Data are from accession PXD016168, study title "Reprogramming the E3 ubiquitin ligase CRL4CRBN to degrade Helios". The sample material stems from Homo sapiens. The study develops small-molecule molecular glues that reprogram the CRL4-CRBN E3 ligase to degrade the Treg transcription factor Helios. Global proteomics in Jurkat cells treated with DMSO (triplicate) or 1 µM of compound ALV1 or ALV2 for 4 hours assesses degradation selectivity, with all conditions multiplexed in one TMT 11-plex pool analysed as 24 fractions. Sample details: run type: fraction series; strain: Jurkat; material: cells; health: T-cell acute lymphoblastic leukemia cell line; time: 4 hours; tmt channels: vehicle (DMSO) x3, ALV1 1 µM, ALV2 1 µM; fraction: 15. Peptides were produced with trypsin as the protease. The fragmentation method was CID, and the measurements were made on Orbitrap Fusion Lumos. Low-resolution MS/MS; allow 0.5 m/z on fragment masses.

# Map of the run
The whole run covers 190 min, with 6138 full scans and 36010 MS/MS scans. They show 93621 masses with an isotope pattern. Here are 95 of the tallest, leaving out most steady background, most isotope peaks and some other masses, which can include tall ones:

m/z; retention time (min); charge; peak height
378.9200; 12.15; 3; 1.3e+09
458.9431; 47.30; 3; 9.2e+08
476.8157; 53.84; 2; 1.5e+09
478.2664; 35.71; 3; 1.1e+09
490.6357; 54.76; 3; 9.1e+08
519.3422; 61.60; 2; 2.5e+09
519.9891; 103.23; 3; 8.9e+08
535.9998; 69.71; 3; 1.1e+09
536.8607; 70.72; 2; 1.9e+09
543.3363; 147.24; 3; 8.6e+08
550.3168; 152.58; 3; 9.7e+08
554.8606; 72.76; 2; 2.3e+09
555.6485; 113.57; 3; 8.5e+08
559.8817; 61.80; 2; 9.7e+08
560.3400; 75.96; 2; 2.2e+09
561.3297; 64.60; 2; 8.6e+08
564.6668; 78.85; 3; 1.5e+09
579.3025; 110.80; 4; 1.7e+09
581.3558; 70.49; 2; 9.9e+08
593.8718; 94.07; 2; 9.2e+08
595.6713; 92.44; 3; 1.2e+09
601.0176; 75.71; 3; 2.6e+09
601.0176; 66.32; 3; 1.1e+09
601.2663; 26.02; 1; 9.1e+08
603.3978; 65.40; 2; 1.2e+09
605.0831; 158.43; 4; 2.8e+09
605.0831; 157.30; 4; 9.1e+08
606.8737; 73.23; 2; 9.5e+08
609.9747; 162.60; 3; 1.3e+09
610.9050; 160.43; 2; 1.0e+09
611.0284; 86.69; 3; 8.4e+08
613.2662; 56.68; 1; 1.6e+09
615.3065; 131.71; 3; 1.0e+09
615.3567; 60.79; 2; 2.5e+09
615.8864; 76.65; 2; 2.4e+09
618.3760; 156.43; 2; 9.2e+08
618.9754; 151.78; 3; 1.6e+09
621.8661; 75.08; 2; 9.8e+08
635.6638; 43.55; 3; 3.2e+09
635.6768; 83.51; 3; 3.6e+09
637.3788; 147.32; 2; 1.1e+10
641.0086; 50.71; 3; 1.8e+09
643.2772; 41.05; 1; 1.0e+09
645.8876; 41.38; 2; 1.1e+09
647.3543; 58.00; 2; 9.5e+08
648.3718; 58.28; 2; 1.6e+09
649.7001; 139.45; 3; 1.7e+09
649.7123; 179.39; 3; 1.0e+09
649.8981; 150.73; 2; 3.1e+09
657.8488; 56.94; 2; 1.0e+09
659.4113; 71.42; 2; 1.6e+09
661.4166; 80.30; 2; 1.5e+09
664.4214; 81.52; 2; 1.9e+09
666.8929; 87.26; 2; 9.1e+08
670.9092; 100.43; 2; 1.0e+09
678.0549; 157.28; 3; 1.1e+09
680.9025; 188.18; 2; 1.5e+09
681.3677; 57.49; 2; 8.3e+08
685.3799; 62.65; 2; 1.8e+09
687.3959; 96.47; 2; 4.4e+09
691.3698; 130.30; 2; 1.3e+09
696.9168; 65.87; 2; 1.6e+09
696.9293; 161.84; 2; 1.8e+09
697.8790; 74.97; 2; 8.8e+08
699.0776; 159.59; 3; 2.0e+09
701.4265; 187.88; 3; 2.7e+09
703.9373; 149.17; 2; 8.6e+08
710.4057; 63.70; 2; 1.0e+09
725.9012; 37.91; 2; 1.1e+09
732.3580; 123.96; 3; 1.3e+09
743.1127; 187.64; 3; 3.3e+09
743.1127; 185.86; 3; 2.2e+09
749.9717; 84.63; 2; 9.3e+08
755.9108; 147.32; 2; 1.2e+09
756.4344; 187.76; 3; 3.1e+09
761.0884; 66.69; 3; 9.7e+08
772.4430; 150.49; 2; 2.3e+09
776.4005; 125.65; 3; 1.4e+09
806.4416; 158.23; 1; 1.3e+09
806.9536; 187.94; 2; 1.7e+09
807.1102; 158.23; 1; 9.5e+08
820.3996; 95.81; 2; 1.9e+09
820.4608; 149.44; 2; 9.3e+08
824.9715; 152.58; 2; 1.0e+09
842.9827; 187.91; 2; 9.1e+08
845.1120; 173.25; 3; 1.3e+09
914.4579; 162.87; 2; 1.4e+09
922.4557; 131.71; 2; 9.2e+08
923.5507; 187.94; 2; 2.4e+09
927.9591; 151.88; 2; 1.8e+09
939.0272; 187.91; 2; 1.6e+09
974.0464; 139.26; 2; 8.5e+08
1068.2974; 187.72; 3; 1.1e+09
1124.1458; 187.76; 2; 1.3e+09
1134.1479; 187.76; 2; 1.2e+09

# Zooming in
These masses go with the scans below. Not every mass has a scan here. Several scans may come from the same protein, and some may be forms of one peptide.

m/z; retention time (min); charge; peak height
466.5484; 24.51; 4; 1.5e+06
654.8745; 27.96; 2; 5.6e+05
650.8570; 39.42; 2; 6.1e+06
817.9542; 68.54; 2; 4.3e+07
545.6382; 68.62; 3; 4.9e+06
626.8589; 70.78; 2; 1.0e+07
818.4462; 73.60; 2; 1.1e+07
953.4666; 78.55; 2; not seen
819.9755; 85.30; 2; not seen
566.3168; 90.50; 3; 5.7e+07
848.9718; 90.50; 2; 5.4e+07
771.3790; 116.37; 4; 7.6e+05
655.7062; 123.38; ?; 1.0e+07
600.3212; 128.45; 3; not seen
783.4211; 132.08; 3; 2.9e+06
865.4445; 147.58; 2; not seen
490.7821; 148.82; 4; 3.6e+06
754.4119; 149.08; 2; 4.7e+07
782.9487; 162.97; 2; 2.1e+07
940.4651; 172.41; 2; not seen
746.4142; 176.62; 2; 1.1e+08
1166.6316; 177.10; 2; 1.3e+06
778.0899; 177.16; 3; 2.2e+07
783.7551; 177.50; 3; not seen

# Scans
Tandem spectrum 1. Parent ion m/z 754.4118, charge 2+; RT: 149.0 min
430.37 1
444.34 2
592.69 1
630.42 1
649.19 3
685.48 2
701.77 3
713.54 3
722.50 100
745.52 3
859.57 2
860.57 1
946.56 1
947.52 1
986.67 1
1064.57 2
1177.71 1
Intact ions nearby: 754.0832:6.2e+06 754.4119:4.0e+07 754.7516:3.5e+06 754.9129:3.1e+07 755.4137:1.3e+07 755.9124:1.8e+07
Possible peptides:
1. [TMT6plex]-TLWENLSM[Oxidation]IR (90%)
Source protein: DNA-binding protein SATB1 (SATB1, Q01826)
Peaks accounted for: 745.52 is prec-18^2; 444.34 is b2; 630.42 is b3; 986.67 is b6

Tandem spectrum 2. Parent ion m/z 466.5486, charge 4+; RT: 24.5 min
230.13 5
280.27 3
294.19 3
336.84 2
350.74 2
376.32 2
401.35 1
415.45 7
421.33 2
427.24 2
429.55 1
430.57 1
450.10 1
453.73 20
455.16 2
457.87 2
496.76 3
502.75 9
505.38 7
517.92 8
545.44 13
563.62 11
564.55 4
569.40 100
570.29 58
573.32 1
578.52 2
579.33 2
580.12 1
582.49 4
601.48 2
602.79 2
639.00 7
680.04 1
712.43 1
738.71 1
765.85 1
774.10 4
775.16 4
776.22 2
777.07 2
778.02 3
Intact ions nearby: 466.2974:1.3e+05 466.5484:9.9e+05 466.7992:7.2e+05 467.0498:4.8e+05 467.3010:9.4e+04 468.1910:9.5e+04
Possible peptides:
1. [TMT6plex]-K[TMT6plex]IEGK[TMT6plex]DEK[TMT6plex] (98%)
Source protein: SAFB-like transcription modulator (SLTM, Q9NWH9)
Peaks accounted for: 453.73 is b6^3; 517.92 is y5^2; 505.38 is y2; 639.00 is y7^2; 582.49 is y6^2; 294.19 is b1^2; 376.32 is y1

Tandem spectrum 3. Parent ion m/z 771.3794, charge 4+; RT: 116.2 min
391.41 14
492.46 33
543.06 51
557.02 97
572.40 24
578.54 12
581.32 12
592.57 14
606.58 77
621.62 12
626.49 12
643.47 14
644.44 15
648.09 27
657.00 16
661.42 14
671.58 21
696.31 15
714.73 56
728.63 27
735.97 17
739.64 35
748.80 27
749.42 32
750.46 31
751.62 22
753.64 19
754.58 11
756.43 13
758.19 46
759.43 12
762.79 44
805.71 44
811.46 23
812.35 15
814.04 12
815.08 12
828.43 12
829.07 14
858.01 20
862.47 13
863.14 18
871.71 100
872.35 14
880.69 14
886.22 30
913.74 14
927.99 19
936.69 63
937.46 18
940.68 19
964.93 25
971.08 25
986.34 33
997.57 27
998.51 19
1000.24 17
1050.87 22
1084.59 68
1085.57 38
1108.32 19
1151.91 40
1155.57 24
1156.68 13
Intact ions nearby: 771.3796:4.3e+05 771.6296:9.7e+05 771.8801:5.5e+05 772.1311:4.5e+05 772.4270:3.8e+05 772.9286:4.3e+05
Possible peptides:
1. [TMT6plex]-LLSTHSDEVTDSINWASGEDDHVVAR (99%)
Source protein: Peroxisomal membrane protein PEX13 (PEX13, Q92968)
Peaks accounted for: 871.71 is b14^2; 557.02 is b8^2; 606.58 is b9^2; 1084.59 is y10; 936.69 is y17^2; 714.73 is b11^2; 758.19 is b12^2; 805.71 is b13-18^2; 1151.91 is y21^2; 1085.57 is y10 iso1; 492.46 is b7^2; 986.34 is y18^2; 886.22 is y16^2; 997.57 is y9; 728.63 is y13^2; 1155.57 is y11; 811.46 is y7; 1050.87 is y19^2; 671.58 is y12^2; 1108.32 is y20^2; 998.51 is y9 iso1; 1000.24 is b16^2; 657.00 is b10^2; 644.44 is b4; 696.31 is y6; 391.41 is b5^2; 1156.68 is y11 iso1; 581.32 is y5; 626.49 is b4-18; 578.54 is y11^2; 828.43 is y15^2

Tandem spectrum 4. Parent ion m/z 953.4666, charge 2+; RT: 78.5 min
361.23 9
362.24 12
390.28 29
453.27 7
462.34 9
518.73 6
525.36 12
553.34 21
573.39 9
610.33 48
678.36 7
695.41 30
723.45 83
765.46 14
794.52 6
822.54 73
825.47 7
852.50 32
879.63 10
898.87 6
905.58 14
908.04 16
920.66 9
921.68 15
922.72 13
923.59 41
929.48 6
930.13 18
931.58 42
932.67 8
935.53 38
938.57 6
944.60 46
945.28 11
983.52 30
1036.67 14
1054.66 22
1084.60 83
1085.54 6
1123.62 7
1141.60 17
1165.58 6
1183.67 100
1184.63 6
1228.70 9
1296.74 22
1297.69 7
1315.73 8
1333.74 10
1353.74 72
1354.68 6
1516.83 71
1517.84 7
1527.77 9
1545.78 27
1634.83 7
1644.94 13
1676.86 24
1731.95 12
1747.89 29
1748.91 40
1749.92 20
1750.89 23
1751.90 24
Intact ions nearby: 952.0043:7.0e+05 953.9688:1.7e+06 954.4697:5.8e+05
Possible peptides:
1. [TMT6plex]-C[Carbamidomethyl]YGIVTMSSSTEVSR (99%)
Source protein: SAFB-like transcription modulator (SLTM, Q9NWH9)
Peaks accounted for: 1183.67 is y11; 1084.60 is y10; 723.45 is b4; 822.54 is b5; 1353.74 is y13; 1516.83 is y14; 610.33 is b3; 944.60 is prec-18^2; 923.59 is b6; 852.50 is y8; 695.41 is a4; 983.52 is y9; 390.28 is b1; 1545.78 is b12; 1054.66 is b7; 1296.74 is y12; 553.34 is b2; 1141.60 is b8; 1036.67 is b7-18; 765.46 is y7; 905.58 is b6-18; 1644.94 is b13; 362.24 is a1; 1731.95 is b14; 525.36 is a2; 573.39 is y5-18; 1527.77 is b12-18; 1228.70 is b9; 361.23 is y3; 1315.73 is b10; 678.36 is y6; 1123.62 is b8-18; 794.52 is a5; 1184.63 is y11 iso1; 1085.54 is y10 iso1; 1165.58 is y11-18; 1354.68 is y13 iso1

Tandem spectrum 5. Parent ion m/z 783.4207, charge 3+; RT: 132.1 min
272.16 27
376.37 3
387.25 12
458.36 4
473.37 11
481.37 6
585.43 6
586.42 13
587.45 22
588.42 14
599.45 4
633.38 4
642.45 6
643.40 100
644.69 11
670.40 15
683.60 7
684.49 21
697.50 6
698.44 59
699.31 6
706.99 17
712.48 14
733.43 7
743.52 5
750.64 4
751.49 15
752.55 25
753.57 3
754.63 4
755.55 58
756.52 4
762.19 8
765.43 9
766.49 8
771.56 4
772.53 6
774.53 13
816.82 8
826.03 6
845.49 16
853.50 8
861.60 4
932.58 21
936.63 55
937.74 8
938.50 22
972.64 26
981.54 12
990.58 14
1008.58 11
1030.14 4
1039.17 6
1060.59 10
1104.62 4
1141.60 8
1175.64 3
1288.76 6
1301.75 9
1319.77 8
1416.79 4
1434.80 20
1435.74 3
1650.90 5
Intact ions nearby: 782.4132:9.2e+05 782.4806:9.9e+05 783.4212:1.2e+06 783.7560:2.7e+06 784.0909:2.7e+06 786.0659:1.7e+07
Possible peptides:
1. [TMT6plex]-QDAVPPVPAALQSM[Oxidation]PTLDPR (99%)
Source protein: Zinc finger CCCH domain-containing protein 4 (ZC3H4, Q9UPT8)
Peaks accounted for: 643.40 is b4; 698.44 is y6; 936.63 is b7; 272.16 is y2; 972.64 is b17-18^2; 752.55 is b13^2; 587.45 is y10^2; 938.50 is y18^2; 932.58 is y8; 706.99 is y13^2; 845.49 is y7; 712.48 is a5; 387.25 is y3; 981.54 is b17^2; 473.37 is b2; 1060.59 is y9; 853.50 is y16^2; 937.74 is b7 iso1; 699.31 is y6 iso1; 1039.17 is b18^2; 826.03 is b14^2; 1288.76 is b11; 743.52 is b13-18^2; 1650.90 is b14; 1416.79 is b12; 1104.62 is b9; 1030.14 is b18-18^2; 1175.64 is b10

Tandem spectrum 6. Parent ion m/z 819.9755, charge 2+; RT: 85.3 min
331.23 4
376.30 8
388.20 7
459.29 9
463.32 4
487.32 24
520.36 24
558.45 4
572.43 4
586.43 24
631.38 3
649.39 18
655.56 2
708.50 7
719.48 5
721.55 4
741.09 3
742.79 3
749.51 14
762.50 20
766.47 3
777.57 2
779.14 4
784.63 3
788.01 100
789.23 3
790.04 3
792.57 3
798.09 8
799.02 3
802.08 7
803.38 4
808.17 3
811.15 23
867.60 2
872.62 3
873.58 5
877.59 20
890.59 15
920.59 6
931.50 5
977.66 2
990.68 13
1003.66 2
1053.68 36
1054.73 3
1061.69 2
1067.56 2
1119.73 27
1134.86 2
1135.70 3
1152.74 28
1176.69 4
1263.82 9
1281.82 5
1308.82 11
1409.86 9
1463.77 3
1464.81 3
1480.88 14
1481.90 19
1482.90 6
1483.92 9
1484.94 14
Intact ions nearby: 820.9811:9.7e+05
Possible peptides:
1. [TMT6plex]-TGVVYQIEGSK[TMT6plex] (99%)
Source protein: Soluble calcium-activated nucleotidase 1 (CANT1, Q8WVQ1)
Peaks accounted for: 1053.68 is y7; 1152.74 is y8; 1119.73 is b8; 520.36 is y3; 586.43 is b4; 487.32 is b3; 811.15 is prec-18^2; 762.50 is y5; 877.59 is b6; 649.39 is y4; 890.59 is y6; 749.51 is b5; 990.68 is b7; 1308.82 is y10; 1263.82 is b10; 459.29 is a3; 376.30 is y1; 388.20 is b2; 873.58 is y6-17; 463.32 is y2; 558.45 is a4; 1176.69 is b9; 721.55 is a5; 331.23 is b1; 631.38 is y4-18; 1054.73 is y7 iso1; 872.62 is y6-18; 1135.70 is y8-17; 1134.86 is y8-18

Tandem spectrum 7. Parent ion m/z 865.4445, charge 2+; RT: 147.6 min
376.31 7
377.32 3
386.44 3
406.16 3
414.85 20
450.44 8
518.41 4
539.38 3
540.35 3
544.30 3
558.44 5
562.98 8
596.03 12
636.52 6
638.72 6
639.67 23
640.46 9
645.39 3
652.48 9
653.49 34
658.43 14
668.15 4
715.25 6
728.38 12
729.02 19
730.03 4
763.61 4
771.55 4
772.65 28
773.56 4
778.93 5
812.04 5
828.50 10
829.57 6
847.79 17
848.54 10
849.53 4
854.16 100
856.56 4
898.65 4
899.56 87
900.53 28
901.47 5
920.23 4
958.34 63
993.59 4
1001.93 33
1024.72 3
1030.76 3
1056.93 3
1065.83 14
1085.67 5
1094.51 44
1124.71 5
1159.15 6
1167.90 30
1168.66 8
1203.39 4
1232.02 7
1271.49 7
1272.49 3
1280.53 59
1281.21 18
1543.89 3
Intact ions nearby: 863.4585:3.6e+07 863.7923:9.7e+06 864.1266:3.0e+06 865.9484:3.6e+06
Possible peptides:
1. [TMT6plex]-RLDASEGGGGTNPGGR (95%)
Source protein: Protocadherin-7 (PCDH7, O60245)
Peaks accounted for: 958.34 is y11; 772.65 is b5; 658.43 is y7; 856.56 is prec-18^2; 773.56 is b5 iso1

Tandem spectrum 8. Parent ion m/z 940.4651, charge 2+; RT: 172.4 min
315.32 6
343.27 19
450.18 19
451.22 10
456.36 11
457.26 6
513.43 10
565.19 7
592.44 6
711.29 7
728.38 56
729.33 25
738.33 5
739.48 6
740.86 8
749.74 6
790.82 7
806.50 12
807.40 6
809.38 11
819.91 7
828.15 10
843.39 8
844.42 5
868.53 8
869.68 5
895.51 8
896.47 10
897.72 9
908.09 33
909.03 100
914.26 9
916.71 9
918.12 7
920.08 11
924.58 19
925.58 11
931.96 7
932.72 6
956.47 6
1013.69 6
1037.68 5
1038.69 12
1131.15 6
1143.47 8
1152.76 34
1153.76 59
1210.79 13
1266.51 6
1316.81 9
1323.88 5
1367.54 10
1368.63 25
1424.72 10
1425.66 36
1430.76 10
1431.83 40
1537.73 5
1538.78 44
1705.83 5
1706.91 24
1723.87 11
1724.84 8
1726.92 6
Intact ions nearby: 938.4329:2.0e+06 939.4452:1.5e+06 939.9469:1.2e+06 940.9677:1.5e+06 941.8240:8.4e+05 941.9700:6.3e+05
Possible peptides:
1. [TMT6plex]-LLGPQWLDYDC[Carbamidomethyl]DR (99%)
Source protein: MTOR-associated protein MEAK7 (MEAK7, Q6P9B6)
Peaks accounted for: 728.38 is y5; 1152.76 is b8; 729.33 is y5 iso1; 924.58 is b6; 343.27 is b1; 450.18 is y3; 456.36 is b2; 925.58 is b6 iso1; 1424.72 is y11; 1367.54 is y10; 1430.76 is b10; 513.43 is b3; 843.39 is y6; 711.29 is y5-17; 565.19 is y4; 592.44 is b4-18; 956.47 is y7; 315.32 is a1; 1037.68 is b7; 844.42 is y6 iso1; 1537.73 is y12; 1705.83 is b12

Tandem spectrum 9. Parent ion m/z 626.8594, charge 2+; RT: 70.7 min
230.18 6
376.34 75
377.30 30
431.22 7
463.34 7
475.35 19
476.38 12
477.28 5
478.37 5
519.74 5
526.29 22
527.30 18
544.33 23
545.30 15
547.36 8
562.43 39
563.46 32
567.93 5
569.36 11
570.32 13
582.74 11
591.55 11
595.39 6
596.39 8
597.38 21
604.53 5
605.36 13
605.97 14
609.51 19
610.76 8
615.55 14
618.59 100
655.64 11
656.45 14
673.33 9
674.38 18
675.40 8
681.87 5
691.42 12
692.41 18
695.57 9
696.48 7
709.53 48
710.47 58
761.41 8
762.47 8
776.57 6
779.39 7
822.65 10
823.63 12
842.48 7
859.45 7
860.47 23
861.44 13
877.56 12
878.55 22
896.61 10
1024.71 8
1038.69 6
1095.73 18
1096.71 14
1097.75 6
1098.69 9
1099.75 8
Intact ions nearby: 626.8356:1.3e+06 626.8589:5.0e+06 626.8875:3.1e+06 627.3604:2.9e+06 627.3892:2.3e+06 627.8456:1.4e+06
Possible peptides:
1. NTNTLFSVK[TMT6plex] (99%)
Source protein: DNA-binding protein SATB1 (SATB1, Q01826)
Peaks accounted for: 376.34 is y1; 709.53 is y4; 562.43 is y3; 860.47 is b8-17; 544.33 is b5; 526.29 is b5-18; 475.35 is y2; 674.38 is b6-17; 861.44 is b8-17 iso1; 877.56 is b8; 691.42 is b6; 822.65 is y5; 673.33 is b6-18; 675.40 is b6-17 iso1; 761.41 is b7-17; 431.22 is b4; 859.45 is b8-18

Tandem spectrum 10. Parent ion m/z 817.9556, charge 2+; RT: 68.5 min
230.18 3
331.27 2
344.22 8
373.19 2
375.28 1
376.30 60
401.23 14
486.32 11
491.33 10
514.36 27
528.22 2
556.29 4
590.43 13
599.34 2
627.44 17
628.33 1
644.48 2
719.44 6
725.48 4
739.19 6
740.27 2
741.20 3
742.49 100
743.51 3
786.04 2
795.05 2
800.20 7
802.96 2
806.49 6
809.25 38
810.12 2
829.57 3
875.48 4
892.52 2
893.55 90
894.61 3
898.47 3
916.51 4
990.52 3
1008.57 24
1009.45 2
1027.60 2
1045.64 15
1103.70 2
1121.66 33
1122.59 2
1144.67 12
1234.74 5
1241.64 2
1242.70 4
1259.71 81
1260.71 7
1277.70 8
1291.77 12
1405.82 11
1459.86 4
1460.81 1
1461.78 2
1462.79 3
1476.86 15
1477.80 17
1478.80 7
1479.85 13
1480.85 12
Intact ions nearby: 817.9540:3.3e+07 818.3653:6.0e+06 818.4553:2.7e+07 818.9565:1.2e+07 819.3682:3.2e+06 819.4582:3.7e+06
Possible peptides:
1. [TMT6plex]-NGILDSSEVDK[TMT6plex] (99%)
Source protein: Diacylglycerol kinase alpha (DGKA, P23743)
Peaks accounted for: 742.49 is b5; 893.55 is y6; 1259.71 is b10; 376.30 is y1; 809.25 is prec-18^2; 1121.66 is y8; 514.36 is b3; 1008.57 is y7; 627.44 is b4; 1045.64 is b8; 401.23 is b2; 590.43 is y3; 1291.77 is y10; 1144.67 is b9; 486.32 is a3; 491.33 is y2; 344.22 is b1; 1260.71 is b10 iso1; 806.49 is y5; 719.44 is y4; 1234.74 is y9; 725.48 is b5-17; 916.51 is b7; 1242.70 is b10-17; 875.48 is y6-18; 743.51 is b5 iso1; 829.57 is b6; 894.61 is y6 iso1; 898.47 is b7-18; 990.52 is y7-18; 1241.64 is b10-18; 373.19 is a2; 1009.45 is y7 iso1; 1027.60 is b8-18; 1122.59 is y8 iso1; 628.33 is b4 iso1

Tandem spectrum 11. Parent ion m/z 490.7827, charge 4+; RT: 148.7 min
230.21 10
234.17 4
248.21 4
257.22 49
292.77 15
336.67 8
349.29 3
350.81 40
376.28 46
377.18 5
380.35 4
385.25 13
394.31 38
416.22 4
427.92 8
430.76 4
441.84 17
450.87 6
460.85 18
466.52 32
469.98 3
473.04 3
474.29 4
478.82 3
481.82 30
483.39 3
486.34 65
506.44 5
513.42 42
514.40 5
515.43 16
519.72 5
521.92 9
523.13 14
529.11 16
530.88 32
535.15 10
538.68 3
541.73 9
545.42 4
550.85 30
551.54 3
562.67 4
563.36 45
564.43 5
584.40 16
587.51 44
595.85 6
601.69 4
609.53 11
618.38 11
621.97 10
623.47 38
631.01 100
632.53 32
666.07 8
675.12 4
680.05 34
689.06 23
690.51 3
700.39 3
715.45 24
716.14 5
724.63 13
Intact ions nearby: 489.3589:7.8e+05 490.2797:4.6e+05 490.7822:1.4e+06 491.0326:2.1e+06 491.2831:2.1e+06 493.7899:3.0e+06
Possible peptides:
1. [TMT6plex]-VSFHSLEAYLAHK[TMT6plex] (99%)
Source protein: Zinc finger protein ZFPM1 (ZFPM1, Q8IX07)
Peaks accounted for: 631.01 is y9^2; 486.34 is prec-18^4; 257.22 is y2^2; 376.28 is y1; 563.36 is b3; 587.51 is y8^2; 513.42 is y2; 350.81 is b4^2; 394.31 is b5^2; 632.53 is b9^2; 466.52 is y6^2; 530.88 is y7^2; 550.85 is b8^2; 715.45 is b11-18^2; 689.06 is b10^2; 441.84 is b6-18^2; 584.40 is y3; 515.43 is b7^2; 529.11 is b12^3; 292.77 is y3^2; 724.63 is b11^2; 450.87 is b6^2; 564.43 is b3 iso1; 514.40 is y2 iso1; 377.18 is y1 iso1; 416.22 is b2; 700.39 is b4

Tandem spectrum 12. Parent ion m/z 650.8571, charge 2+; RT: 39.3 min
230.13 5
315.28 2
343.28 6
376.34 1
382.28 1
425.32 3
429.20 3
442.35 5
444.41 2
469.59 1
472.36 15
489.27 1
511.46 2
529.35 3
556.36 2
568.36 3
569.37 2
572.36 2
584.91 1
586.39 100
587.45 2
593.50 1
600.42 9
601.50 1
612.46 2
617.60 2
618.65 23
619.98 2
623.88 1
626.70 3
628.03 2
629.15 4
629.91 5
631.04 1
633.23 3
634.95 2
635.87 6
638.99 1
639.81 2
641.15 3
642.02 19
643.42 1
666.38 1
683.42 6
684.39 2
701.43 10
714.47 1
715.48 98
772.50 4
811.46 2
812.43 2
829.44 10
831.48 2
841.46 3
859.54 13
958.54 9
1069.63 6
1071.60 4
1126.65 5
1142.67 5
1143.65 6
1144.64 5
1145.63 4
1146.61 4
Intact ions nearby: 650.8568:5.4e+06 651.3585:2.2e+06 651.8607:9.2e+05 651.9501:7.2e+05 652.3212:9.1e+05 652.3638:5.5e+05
Possible peptides:
1. [TMT6plex]-LEQN[Deamidated]GSPLGR (99%)
Source protein: DNA-binding protein SATB1 (SATB1, Q01826)
Peaks accounted for: 586.39 is y6; 715.48 is b4; 642.02 is prec-18^2; 472.36 is b2; 859.54 is b6; 829.44 is y8; 701.43 is y7; 600.42 is b3; 958.54 is y9; 683.42 is y7-18; 343.28 is b1; 1069.63 is b8; 1126.65 is b9; 442.35 is y4; 772.50 is b5; 841.46 is b6-18; 568.36 is y6-18; 425.32 is y4-17; 529.35 is y5; 812.43 is y8-17; 315.28 is a1; 587.45 is y6 iso1; 601.50 is b3 iso1

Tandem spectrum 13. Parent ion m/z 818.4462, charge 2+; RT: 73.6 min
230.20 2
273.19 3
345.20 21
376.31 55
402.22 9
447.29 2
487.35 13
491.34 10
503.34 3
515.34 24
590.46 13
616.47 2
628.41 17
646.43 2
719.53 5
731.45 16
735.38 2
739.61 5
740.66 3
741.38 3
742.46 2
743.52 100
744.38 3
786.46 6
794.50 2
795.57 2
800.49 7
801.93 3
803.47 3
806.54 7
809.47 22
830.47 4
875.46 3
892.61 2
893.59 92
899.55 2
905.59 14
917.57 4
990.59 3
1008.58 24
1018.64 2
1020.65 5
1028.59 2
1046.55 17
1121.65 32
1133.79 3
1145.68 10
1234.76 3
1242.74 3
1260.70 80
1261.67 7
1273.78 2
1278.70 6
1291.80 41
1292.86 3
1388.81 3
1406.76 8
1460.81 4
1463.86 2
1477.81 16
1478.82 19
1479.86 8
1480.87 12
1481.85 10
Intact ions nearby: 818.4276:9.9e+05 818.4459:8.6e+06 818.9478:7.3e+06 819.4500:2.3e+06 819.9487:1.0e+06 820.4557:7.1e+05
Against scan 10, the neutral mass is about 0.98 Da heavier. The peaks in common include scan 10's y3, y4, y5, y6, y7, y8, y9 and y10.
Possible peptides:
1. [TMT6plex]-N[Deamidated]GILDSSEVDK[TMT6plex] (99%)
Source protein: Diacylglycerol kinase alpha (DGKA, P23743)
Peaks accounted for: 743.52 is b5; 893.59 is y6; 1260.70 is b10; 376.31 is y1; 1291.80 is y10; 1121.65 is y8; 515.34 is b3; 1008.58 is y7; 809.47 is prec-18^2; 345.20 is b1; 628.41 is b4; 1046.55 is b8; 590.46 is y3; 487.35 is a3; 1145.68 is b9; 491.34 is y2; 402.22 is b2; 1261.67 is b10 iso1; 806.54 is y5; 719.53 is y4; 917.57 is b7; 830.47 is b6; 875.46 is y6-18; 1292.86 is y10 iso1; 744.38 is b5 iso1; 990.59 is y7-18; 1234.76 is y9; 1242.74 is b10-18; 646.43 is y10^2; 1273.78 is y10-18; 1028.59 is b8-18; 899.55 is b7-18

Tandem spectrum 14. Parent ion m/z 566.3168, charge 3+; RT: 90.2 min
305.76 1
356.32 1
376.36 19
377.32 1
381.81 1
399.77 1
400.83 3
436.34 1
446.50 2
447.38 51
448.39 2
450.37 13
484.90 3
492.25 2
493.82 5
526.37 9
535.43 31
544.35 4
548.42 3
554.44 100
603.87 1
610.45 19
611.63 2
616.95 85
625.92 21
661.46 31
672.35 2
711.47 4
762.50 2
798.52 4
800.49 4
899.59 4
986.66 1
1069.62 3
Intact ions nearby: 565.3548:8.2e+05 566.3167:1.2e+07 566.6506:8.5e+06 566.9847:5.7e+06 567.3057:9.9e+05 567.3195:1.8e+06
Possible peptides:
1. [TMT6plex]-ALPC[Carbamidomethyl]EVSTYAK[TMT6plex] (99%)
Source protein: Diacylglycerol kinase alpha (DGKA, P23743)
Peaks accounted for: 616.95 is b9-18^2; 447.38 is y2; 535.43 is b8-18^2; 661.46 is b10^2; 625.92 is b9^2; 376.36 is y1; 610.45 is y3; 450.37 is b6^2; 493.82 is b7^2; 798.52 is y5; 544.35 is b8^2; 800.49 is b5; 711.47 is y4; 899.59 is b6; 484.90 is b7-18^2; 400.83 is b5^2; 1069.62 is b8-18; 611.63 is y3 iso1; 448.39 is y2 iso1; 986.66 is b7; 377.32 is y1 iso1

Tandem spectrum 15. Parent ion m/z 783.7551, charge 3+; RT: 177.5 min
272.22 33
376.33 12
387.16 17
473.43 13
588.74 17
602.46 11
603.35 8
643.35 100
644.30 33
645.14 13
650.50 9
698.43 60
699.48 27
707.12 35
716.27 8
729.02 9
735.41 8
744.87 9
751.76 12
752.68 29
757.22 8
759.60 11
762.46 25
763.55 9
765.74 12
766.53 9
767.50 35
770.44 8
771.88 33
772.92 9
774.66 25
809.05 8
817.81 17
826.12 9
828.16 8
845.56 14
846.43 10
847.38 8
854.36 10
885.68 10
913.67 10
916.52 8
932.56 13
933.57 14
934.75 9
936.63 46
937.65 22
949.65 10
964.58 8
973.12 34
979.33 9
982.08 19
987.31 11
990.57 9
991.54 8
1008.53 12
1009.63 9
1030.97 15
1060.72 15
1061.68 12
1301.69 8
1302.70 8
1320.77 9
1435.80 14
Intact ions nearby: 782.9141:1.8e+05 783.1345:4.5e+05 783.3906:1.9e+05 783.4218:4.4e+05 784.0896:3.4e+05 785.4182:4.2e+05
Possible peptides:
1. [TMT6plex]-QDAVPPVPAALQSM[Oxidation]PTLDPR picked at isotope +1 (90%)
Source protein: Zinc finger CCCH domain-containing protein 4 (ZC3H4, Q9UPT8)
Peaks accounted for: 643.35 is b4; 698.43 is y6; 936.63 is b7; 707.12 is y13^2; 644.30 is b4 iso1; 272.22 is y2; 752.68 is b13^2; 699.48 is y6 iso1; 937.65 is b7 iso1; 588.74 is b10^2; 387.16 is y3; 1060.72 is y9; 845.56 is y7; 473.43 is b2; 932.56 is y8; 1061.68 is y9 iso1; 987.31 is y19-18^2; 846.43 is y7 iso1; 826.12 is b14^2

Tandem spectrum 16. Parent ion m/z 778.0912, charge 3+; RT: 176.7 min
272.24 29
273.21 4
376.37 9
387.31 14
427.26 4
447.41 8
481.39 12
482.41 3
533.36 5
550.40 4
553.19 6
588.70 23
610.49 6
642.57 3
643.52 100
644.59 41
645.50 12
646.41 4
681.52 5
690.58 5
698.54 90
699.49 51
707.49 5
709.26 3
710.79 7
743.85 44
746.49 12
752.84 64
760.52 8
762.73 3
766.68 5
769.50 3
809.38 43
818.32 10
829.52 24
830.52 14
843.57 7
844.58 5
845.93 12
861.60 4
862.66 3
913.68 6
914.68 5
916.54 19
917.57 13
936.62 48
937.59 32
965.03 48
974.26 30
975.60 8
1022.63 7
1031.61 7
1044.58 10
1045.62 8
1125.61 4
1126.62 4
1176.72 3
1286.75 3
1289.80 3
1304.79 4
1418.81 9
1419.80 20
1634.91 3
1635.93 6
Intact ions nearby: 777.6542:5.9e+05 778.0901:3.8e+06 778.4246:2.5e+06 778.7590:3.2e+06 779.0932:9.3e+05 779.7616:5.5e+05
Against scan 5, the neutral mass is about 15.99 Da lighter. The peaks in common include that scan's b4, b7, b13^2, y2, y3 and y6. Shifted by that mass, divided by the ion's charge: scan 5's b14 to 1634.91, b14^2 to 818.32, y7 to 829.52, y8 to 916.54, y9 to 1044.58.
Possible peptides:
1. [TMT6plex]-QDAVPPVPAALQSMPTLDPR (90%)
Source protein: Zinc finger CCCH domain-containing protein 4 (ZC3H4, Q9UPT8)
Peaks accounted for: 643.52 is b4; 698.54 is y6; 752.84 is b13^2; 699.49 is y6 iso1; 936.62 is b7; 644.59 is b4 iso1; 937.59 is b7 iso1; 272.24 is y2; 829.52 is y7; 588.70 is b10^2; 916.54 is y8; 830.52 is y7 iso1; 387.31 is y3; 917.57 is y8 iso1; 845.93 is y16^2; 818.32 is b14^2; 1044.58 is y9; 1045.62 is y9 iso1; 681.52 is y6-17; 1634.91 is b14

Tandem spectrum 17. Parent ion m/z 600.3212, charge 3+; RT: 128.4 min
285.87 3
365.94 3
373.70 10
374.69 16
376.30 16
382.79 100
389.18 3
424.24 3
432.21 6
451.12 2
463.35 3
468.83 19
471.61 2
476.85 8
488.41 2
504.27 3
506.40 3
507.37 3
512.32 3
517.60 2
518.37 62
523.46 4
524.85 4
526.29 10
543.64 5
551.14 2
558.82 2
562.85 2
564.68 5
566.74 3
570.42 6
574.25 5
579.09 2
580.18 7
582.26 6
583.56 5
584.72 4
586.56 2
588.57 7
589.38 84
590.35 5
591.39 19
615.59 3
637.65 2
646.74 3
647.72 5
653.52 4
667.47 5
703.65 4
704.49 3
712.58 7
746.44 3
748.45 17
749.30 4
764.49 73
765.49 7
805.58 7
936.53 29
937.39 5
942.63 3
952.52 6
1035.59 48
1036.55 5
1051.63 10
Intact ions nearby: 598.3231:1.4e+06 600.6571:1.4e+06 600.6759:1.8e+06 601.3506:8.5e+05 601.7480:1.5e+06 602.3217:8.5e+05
Possible peptides:
1. [TMT6plex]-ELEFGMVPSGM[Oxidation]K[TMT6plex] (99%)
Source protein: B-cell CLL/lymphoma 9 protein (BCL9, O00512)
Peaks accounted for: 382.79 is y5^2; 764.49 is y5; 518.37 is b7^2; 1035.59 is b7; 936.53 is b6; 468.83 is b6^2; 748.45 is b4; 374.69 is b4^2; 376.30 is y1; 526.29 is y8^2; 1051.63 is y8; 805.58 is b5; 765.49 is y5 iso1; 1036.55 is b7 iso1; 937.39 is b6 iso1; 667.47 is y4; 749.30 is b4 iso1; 523.46 is y2; 746.44 is y5-18

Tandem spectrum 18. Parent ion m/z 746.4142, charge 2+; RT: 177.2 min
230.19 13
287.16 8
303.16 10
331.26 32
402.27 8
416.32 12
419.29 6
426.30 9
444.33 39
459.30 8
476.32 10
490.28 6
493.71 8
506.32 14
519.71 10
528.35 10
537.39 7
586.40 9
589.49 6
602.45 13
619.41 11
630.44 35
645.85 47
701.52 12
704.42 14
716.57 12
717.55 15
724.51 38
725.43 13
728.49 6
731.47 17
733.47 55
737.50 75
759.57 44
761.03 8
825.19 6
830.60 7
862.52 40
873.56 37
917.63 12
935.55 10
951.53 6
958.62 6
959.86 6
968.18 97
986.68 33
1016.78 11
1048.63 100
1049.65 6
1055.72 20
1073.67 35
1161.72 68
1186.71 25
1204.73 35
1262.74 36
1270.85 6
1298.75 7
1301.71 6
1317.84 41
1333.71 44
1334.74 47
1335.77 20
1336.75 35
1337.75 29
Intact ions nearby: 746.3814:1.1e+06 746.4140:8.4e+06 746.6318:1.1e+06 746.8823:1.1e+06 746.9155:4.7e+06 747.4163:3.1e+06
Against scan 1, the neutral mass is about 16.00 Da lighter. The peaks in common include that scan's b2, b3 and b6.
Possible peptides:
1. [TMT6plex]-TLWENLSMIR (99%)
Source protein: DNA-binding protein SATB1 (SATB1, Q01826)
Peaks accounted for: 1048.63 is y8; 737.50 is prec-18^2; 1161.72 is y9; 733.47 is y6; 759.57 is b4; 1317.84 is b9; 862.52 is y7; 444.33 is b2; 873.56 is b5; 630.44 is b3; 1204.73 is b8; 1073.67 is b7; 986.68 is b6; 331.26 is b1; 1186.71 is b8-18; 1055.72 is b7-18; 731.47 is a4; 506.32 is y4; 602.45 is a3; 416.32 is a2; 619.41 is y5; 426.30 is b2-18; 402.27 is y3-17; 958.62 is a6; 1049.65 is y8 iso1; 419.29 is y3

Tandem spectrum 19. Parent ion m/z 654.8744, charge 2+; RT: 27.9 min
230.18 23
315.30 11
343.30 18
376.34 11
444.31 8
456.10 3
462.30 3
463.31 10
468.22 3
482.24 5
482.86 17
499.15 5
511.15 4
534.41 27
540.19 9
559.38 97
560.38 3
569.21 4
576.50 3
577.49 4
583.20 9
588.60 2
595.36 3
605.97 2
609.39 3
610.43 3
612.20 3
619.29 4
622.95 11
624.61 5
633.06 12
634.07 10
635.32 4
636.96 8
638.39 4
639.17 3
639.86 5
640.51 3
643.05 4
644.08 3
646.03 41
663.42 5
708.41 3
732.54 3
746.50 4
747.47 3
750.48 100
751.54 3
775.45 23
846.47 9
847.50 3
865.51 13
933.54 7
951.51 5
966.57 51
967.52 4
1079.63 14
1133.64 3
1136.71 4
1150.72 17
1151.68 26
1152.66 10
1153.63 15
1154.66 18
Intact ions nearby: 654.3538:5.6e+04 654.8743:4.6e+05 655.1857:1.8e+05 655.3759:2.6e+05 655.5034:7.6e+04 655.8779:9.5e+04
Possible peptides:
1. [TMT6plex]-ITDSEASK[TMT6plex] (99%)
Source protein: SAFB-like transcription modulator (SLTM, Q9NWH9)
Peaks accounted for: 750.48 is y5; 559.38 is b3; 966.57 is y7; 646.03 is prec-18^2; 534.41 is y3; 775.45 is b5; 343.30 is b1; 865.51 is y6; 376.34 is y1; 315.30 is a1; 463.31 is y2; 846.47 is b6; 444.31 is b2; 933.54 is b7; 663.42 is y4; 967.52 is y7 iso1; 751.54 is y5 iso1; 732.54 is y5-18; 560.38 is b3 iso1

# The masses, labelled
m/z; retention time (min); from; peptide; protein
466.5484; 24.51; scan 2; [TMT6plex]-K[TMT6plex]IEGK[TMT6plex]DEK[TMT6plex]; SLTM
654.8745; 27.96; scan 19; [TMT6plex]-ITDSEASK[TMT6plex]; SLTM
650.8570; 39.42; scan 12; [TMT6plex]-LEQN[Deamidated]GSPLGR; SATB1
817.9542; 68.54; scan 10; [TMT6plex]-NGILDSSEVDK[TMT6plex]; DGKA
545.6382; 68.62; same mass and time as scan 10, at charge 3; [TMT6plex]-NGILDSSEVDK[TMT6plex]; DGKA
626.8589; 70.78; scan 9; NTNTLFSVK[TMT6plex]; SATB1
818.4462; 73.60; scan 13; [TMT6plex]-N[Deamidated]GILDSSEVDK[TMT6plex]; DGKA
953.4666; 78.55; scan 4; [TMT6plex]-C[Carbamidomethyl]YGIVTMSSSTEVSR; SLTM
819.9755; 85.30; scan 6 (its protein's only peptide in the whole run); [TMT6plex]-TGVVYQIEGSK[TMT6plex]; CANT1 (rests on one peptide)
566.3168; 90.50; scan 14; [TMT6plex]-ALPC[Carbamidomethyl]EVSTYAK[TMT6plex]; DGKA
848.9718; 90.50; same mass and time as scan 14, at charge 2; [TMT6plex]-ALPC[Carbamidomethyl]EVSTYAK[TMT6plex]; DGKA
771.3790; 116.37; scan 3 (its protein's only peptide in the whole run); [TMT6plex]-LLSTHSDEVTDSINWASGEDDHVVAR; PEX13 (rests on one peptide)
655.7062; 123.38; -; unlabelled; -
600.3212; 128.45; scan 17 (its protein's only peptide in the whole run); [TMT6plex]-ELEFGMVPSGM[Oxidation]K[TMT6plex]; BCL9 (rests on one peptide)
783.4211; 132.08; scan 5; [TMT6plex]-QDAVPPVPAALQSM[Oxidation]PTLDPR; ZC3H4
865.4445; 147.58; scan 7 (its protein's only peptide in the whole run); [TMT6plex]-RLDASEGGGGTNPGGR; PCDH7 (rests on one peptide)
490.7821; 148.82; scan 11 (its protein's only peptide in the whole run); [TMT6plex]-VSFHSLEAYLAHK[TMT6plex]; ZFPM1 (rests on one peptide)
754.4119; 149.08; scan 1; [TMT6plex]-TLWENLSM[Oxidation]IR; SATB1
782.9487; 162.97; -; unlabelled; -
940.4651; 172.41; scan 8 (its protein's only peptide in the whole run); [TMT6plex]-LLGPQWLDYDC[Carbamidomethyl]DR; MEAK7 (rests on one peptide)
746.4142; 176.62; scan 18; [TMT6plex]-TLWENLSMIR; SATB1
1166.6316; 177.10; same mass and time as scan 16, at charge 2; [TMT6plex]-QDAVPPVPAALQSMPTLDPR; ZC3H4
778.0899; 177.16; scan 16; [TMT6plex]-QDAVPPVPAALQSMPTLDPR; ZC3H4
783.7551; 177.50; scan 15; [TMT6plex]-QDAVPPVPAALQSM[Oxidation]PTLDPR picked at isotope +1; ZC3H4

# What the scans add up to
- Scans 1, 9, 12 and 18: 3 peptides of DNA-binding protein SATB1 (SATB1, Q01826). These scans cover residues 33-42, 544-553 and 736-744 of its 763 residues.
- Scans 2, 4 and 19: 3 peptides of SAFB-like transcription modulator (SLTM, Q9NWH9). These scans cover residues 271-278, 426-440 and 520-527 of its 1034 residues.
- Scans 10, 13 and 14: 2 peptides of Diacylglycerol kinase alpha (DGKA, P23743). These scans cover residues 127-137 and 250-260 of its 735 residues.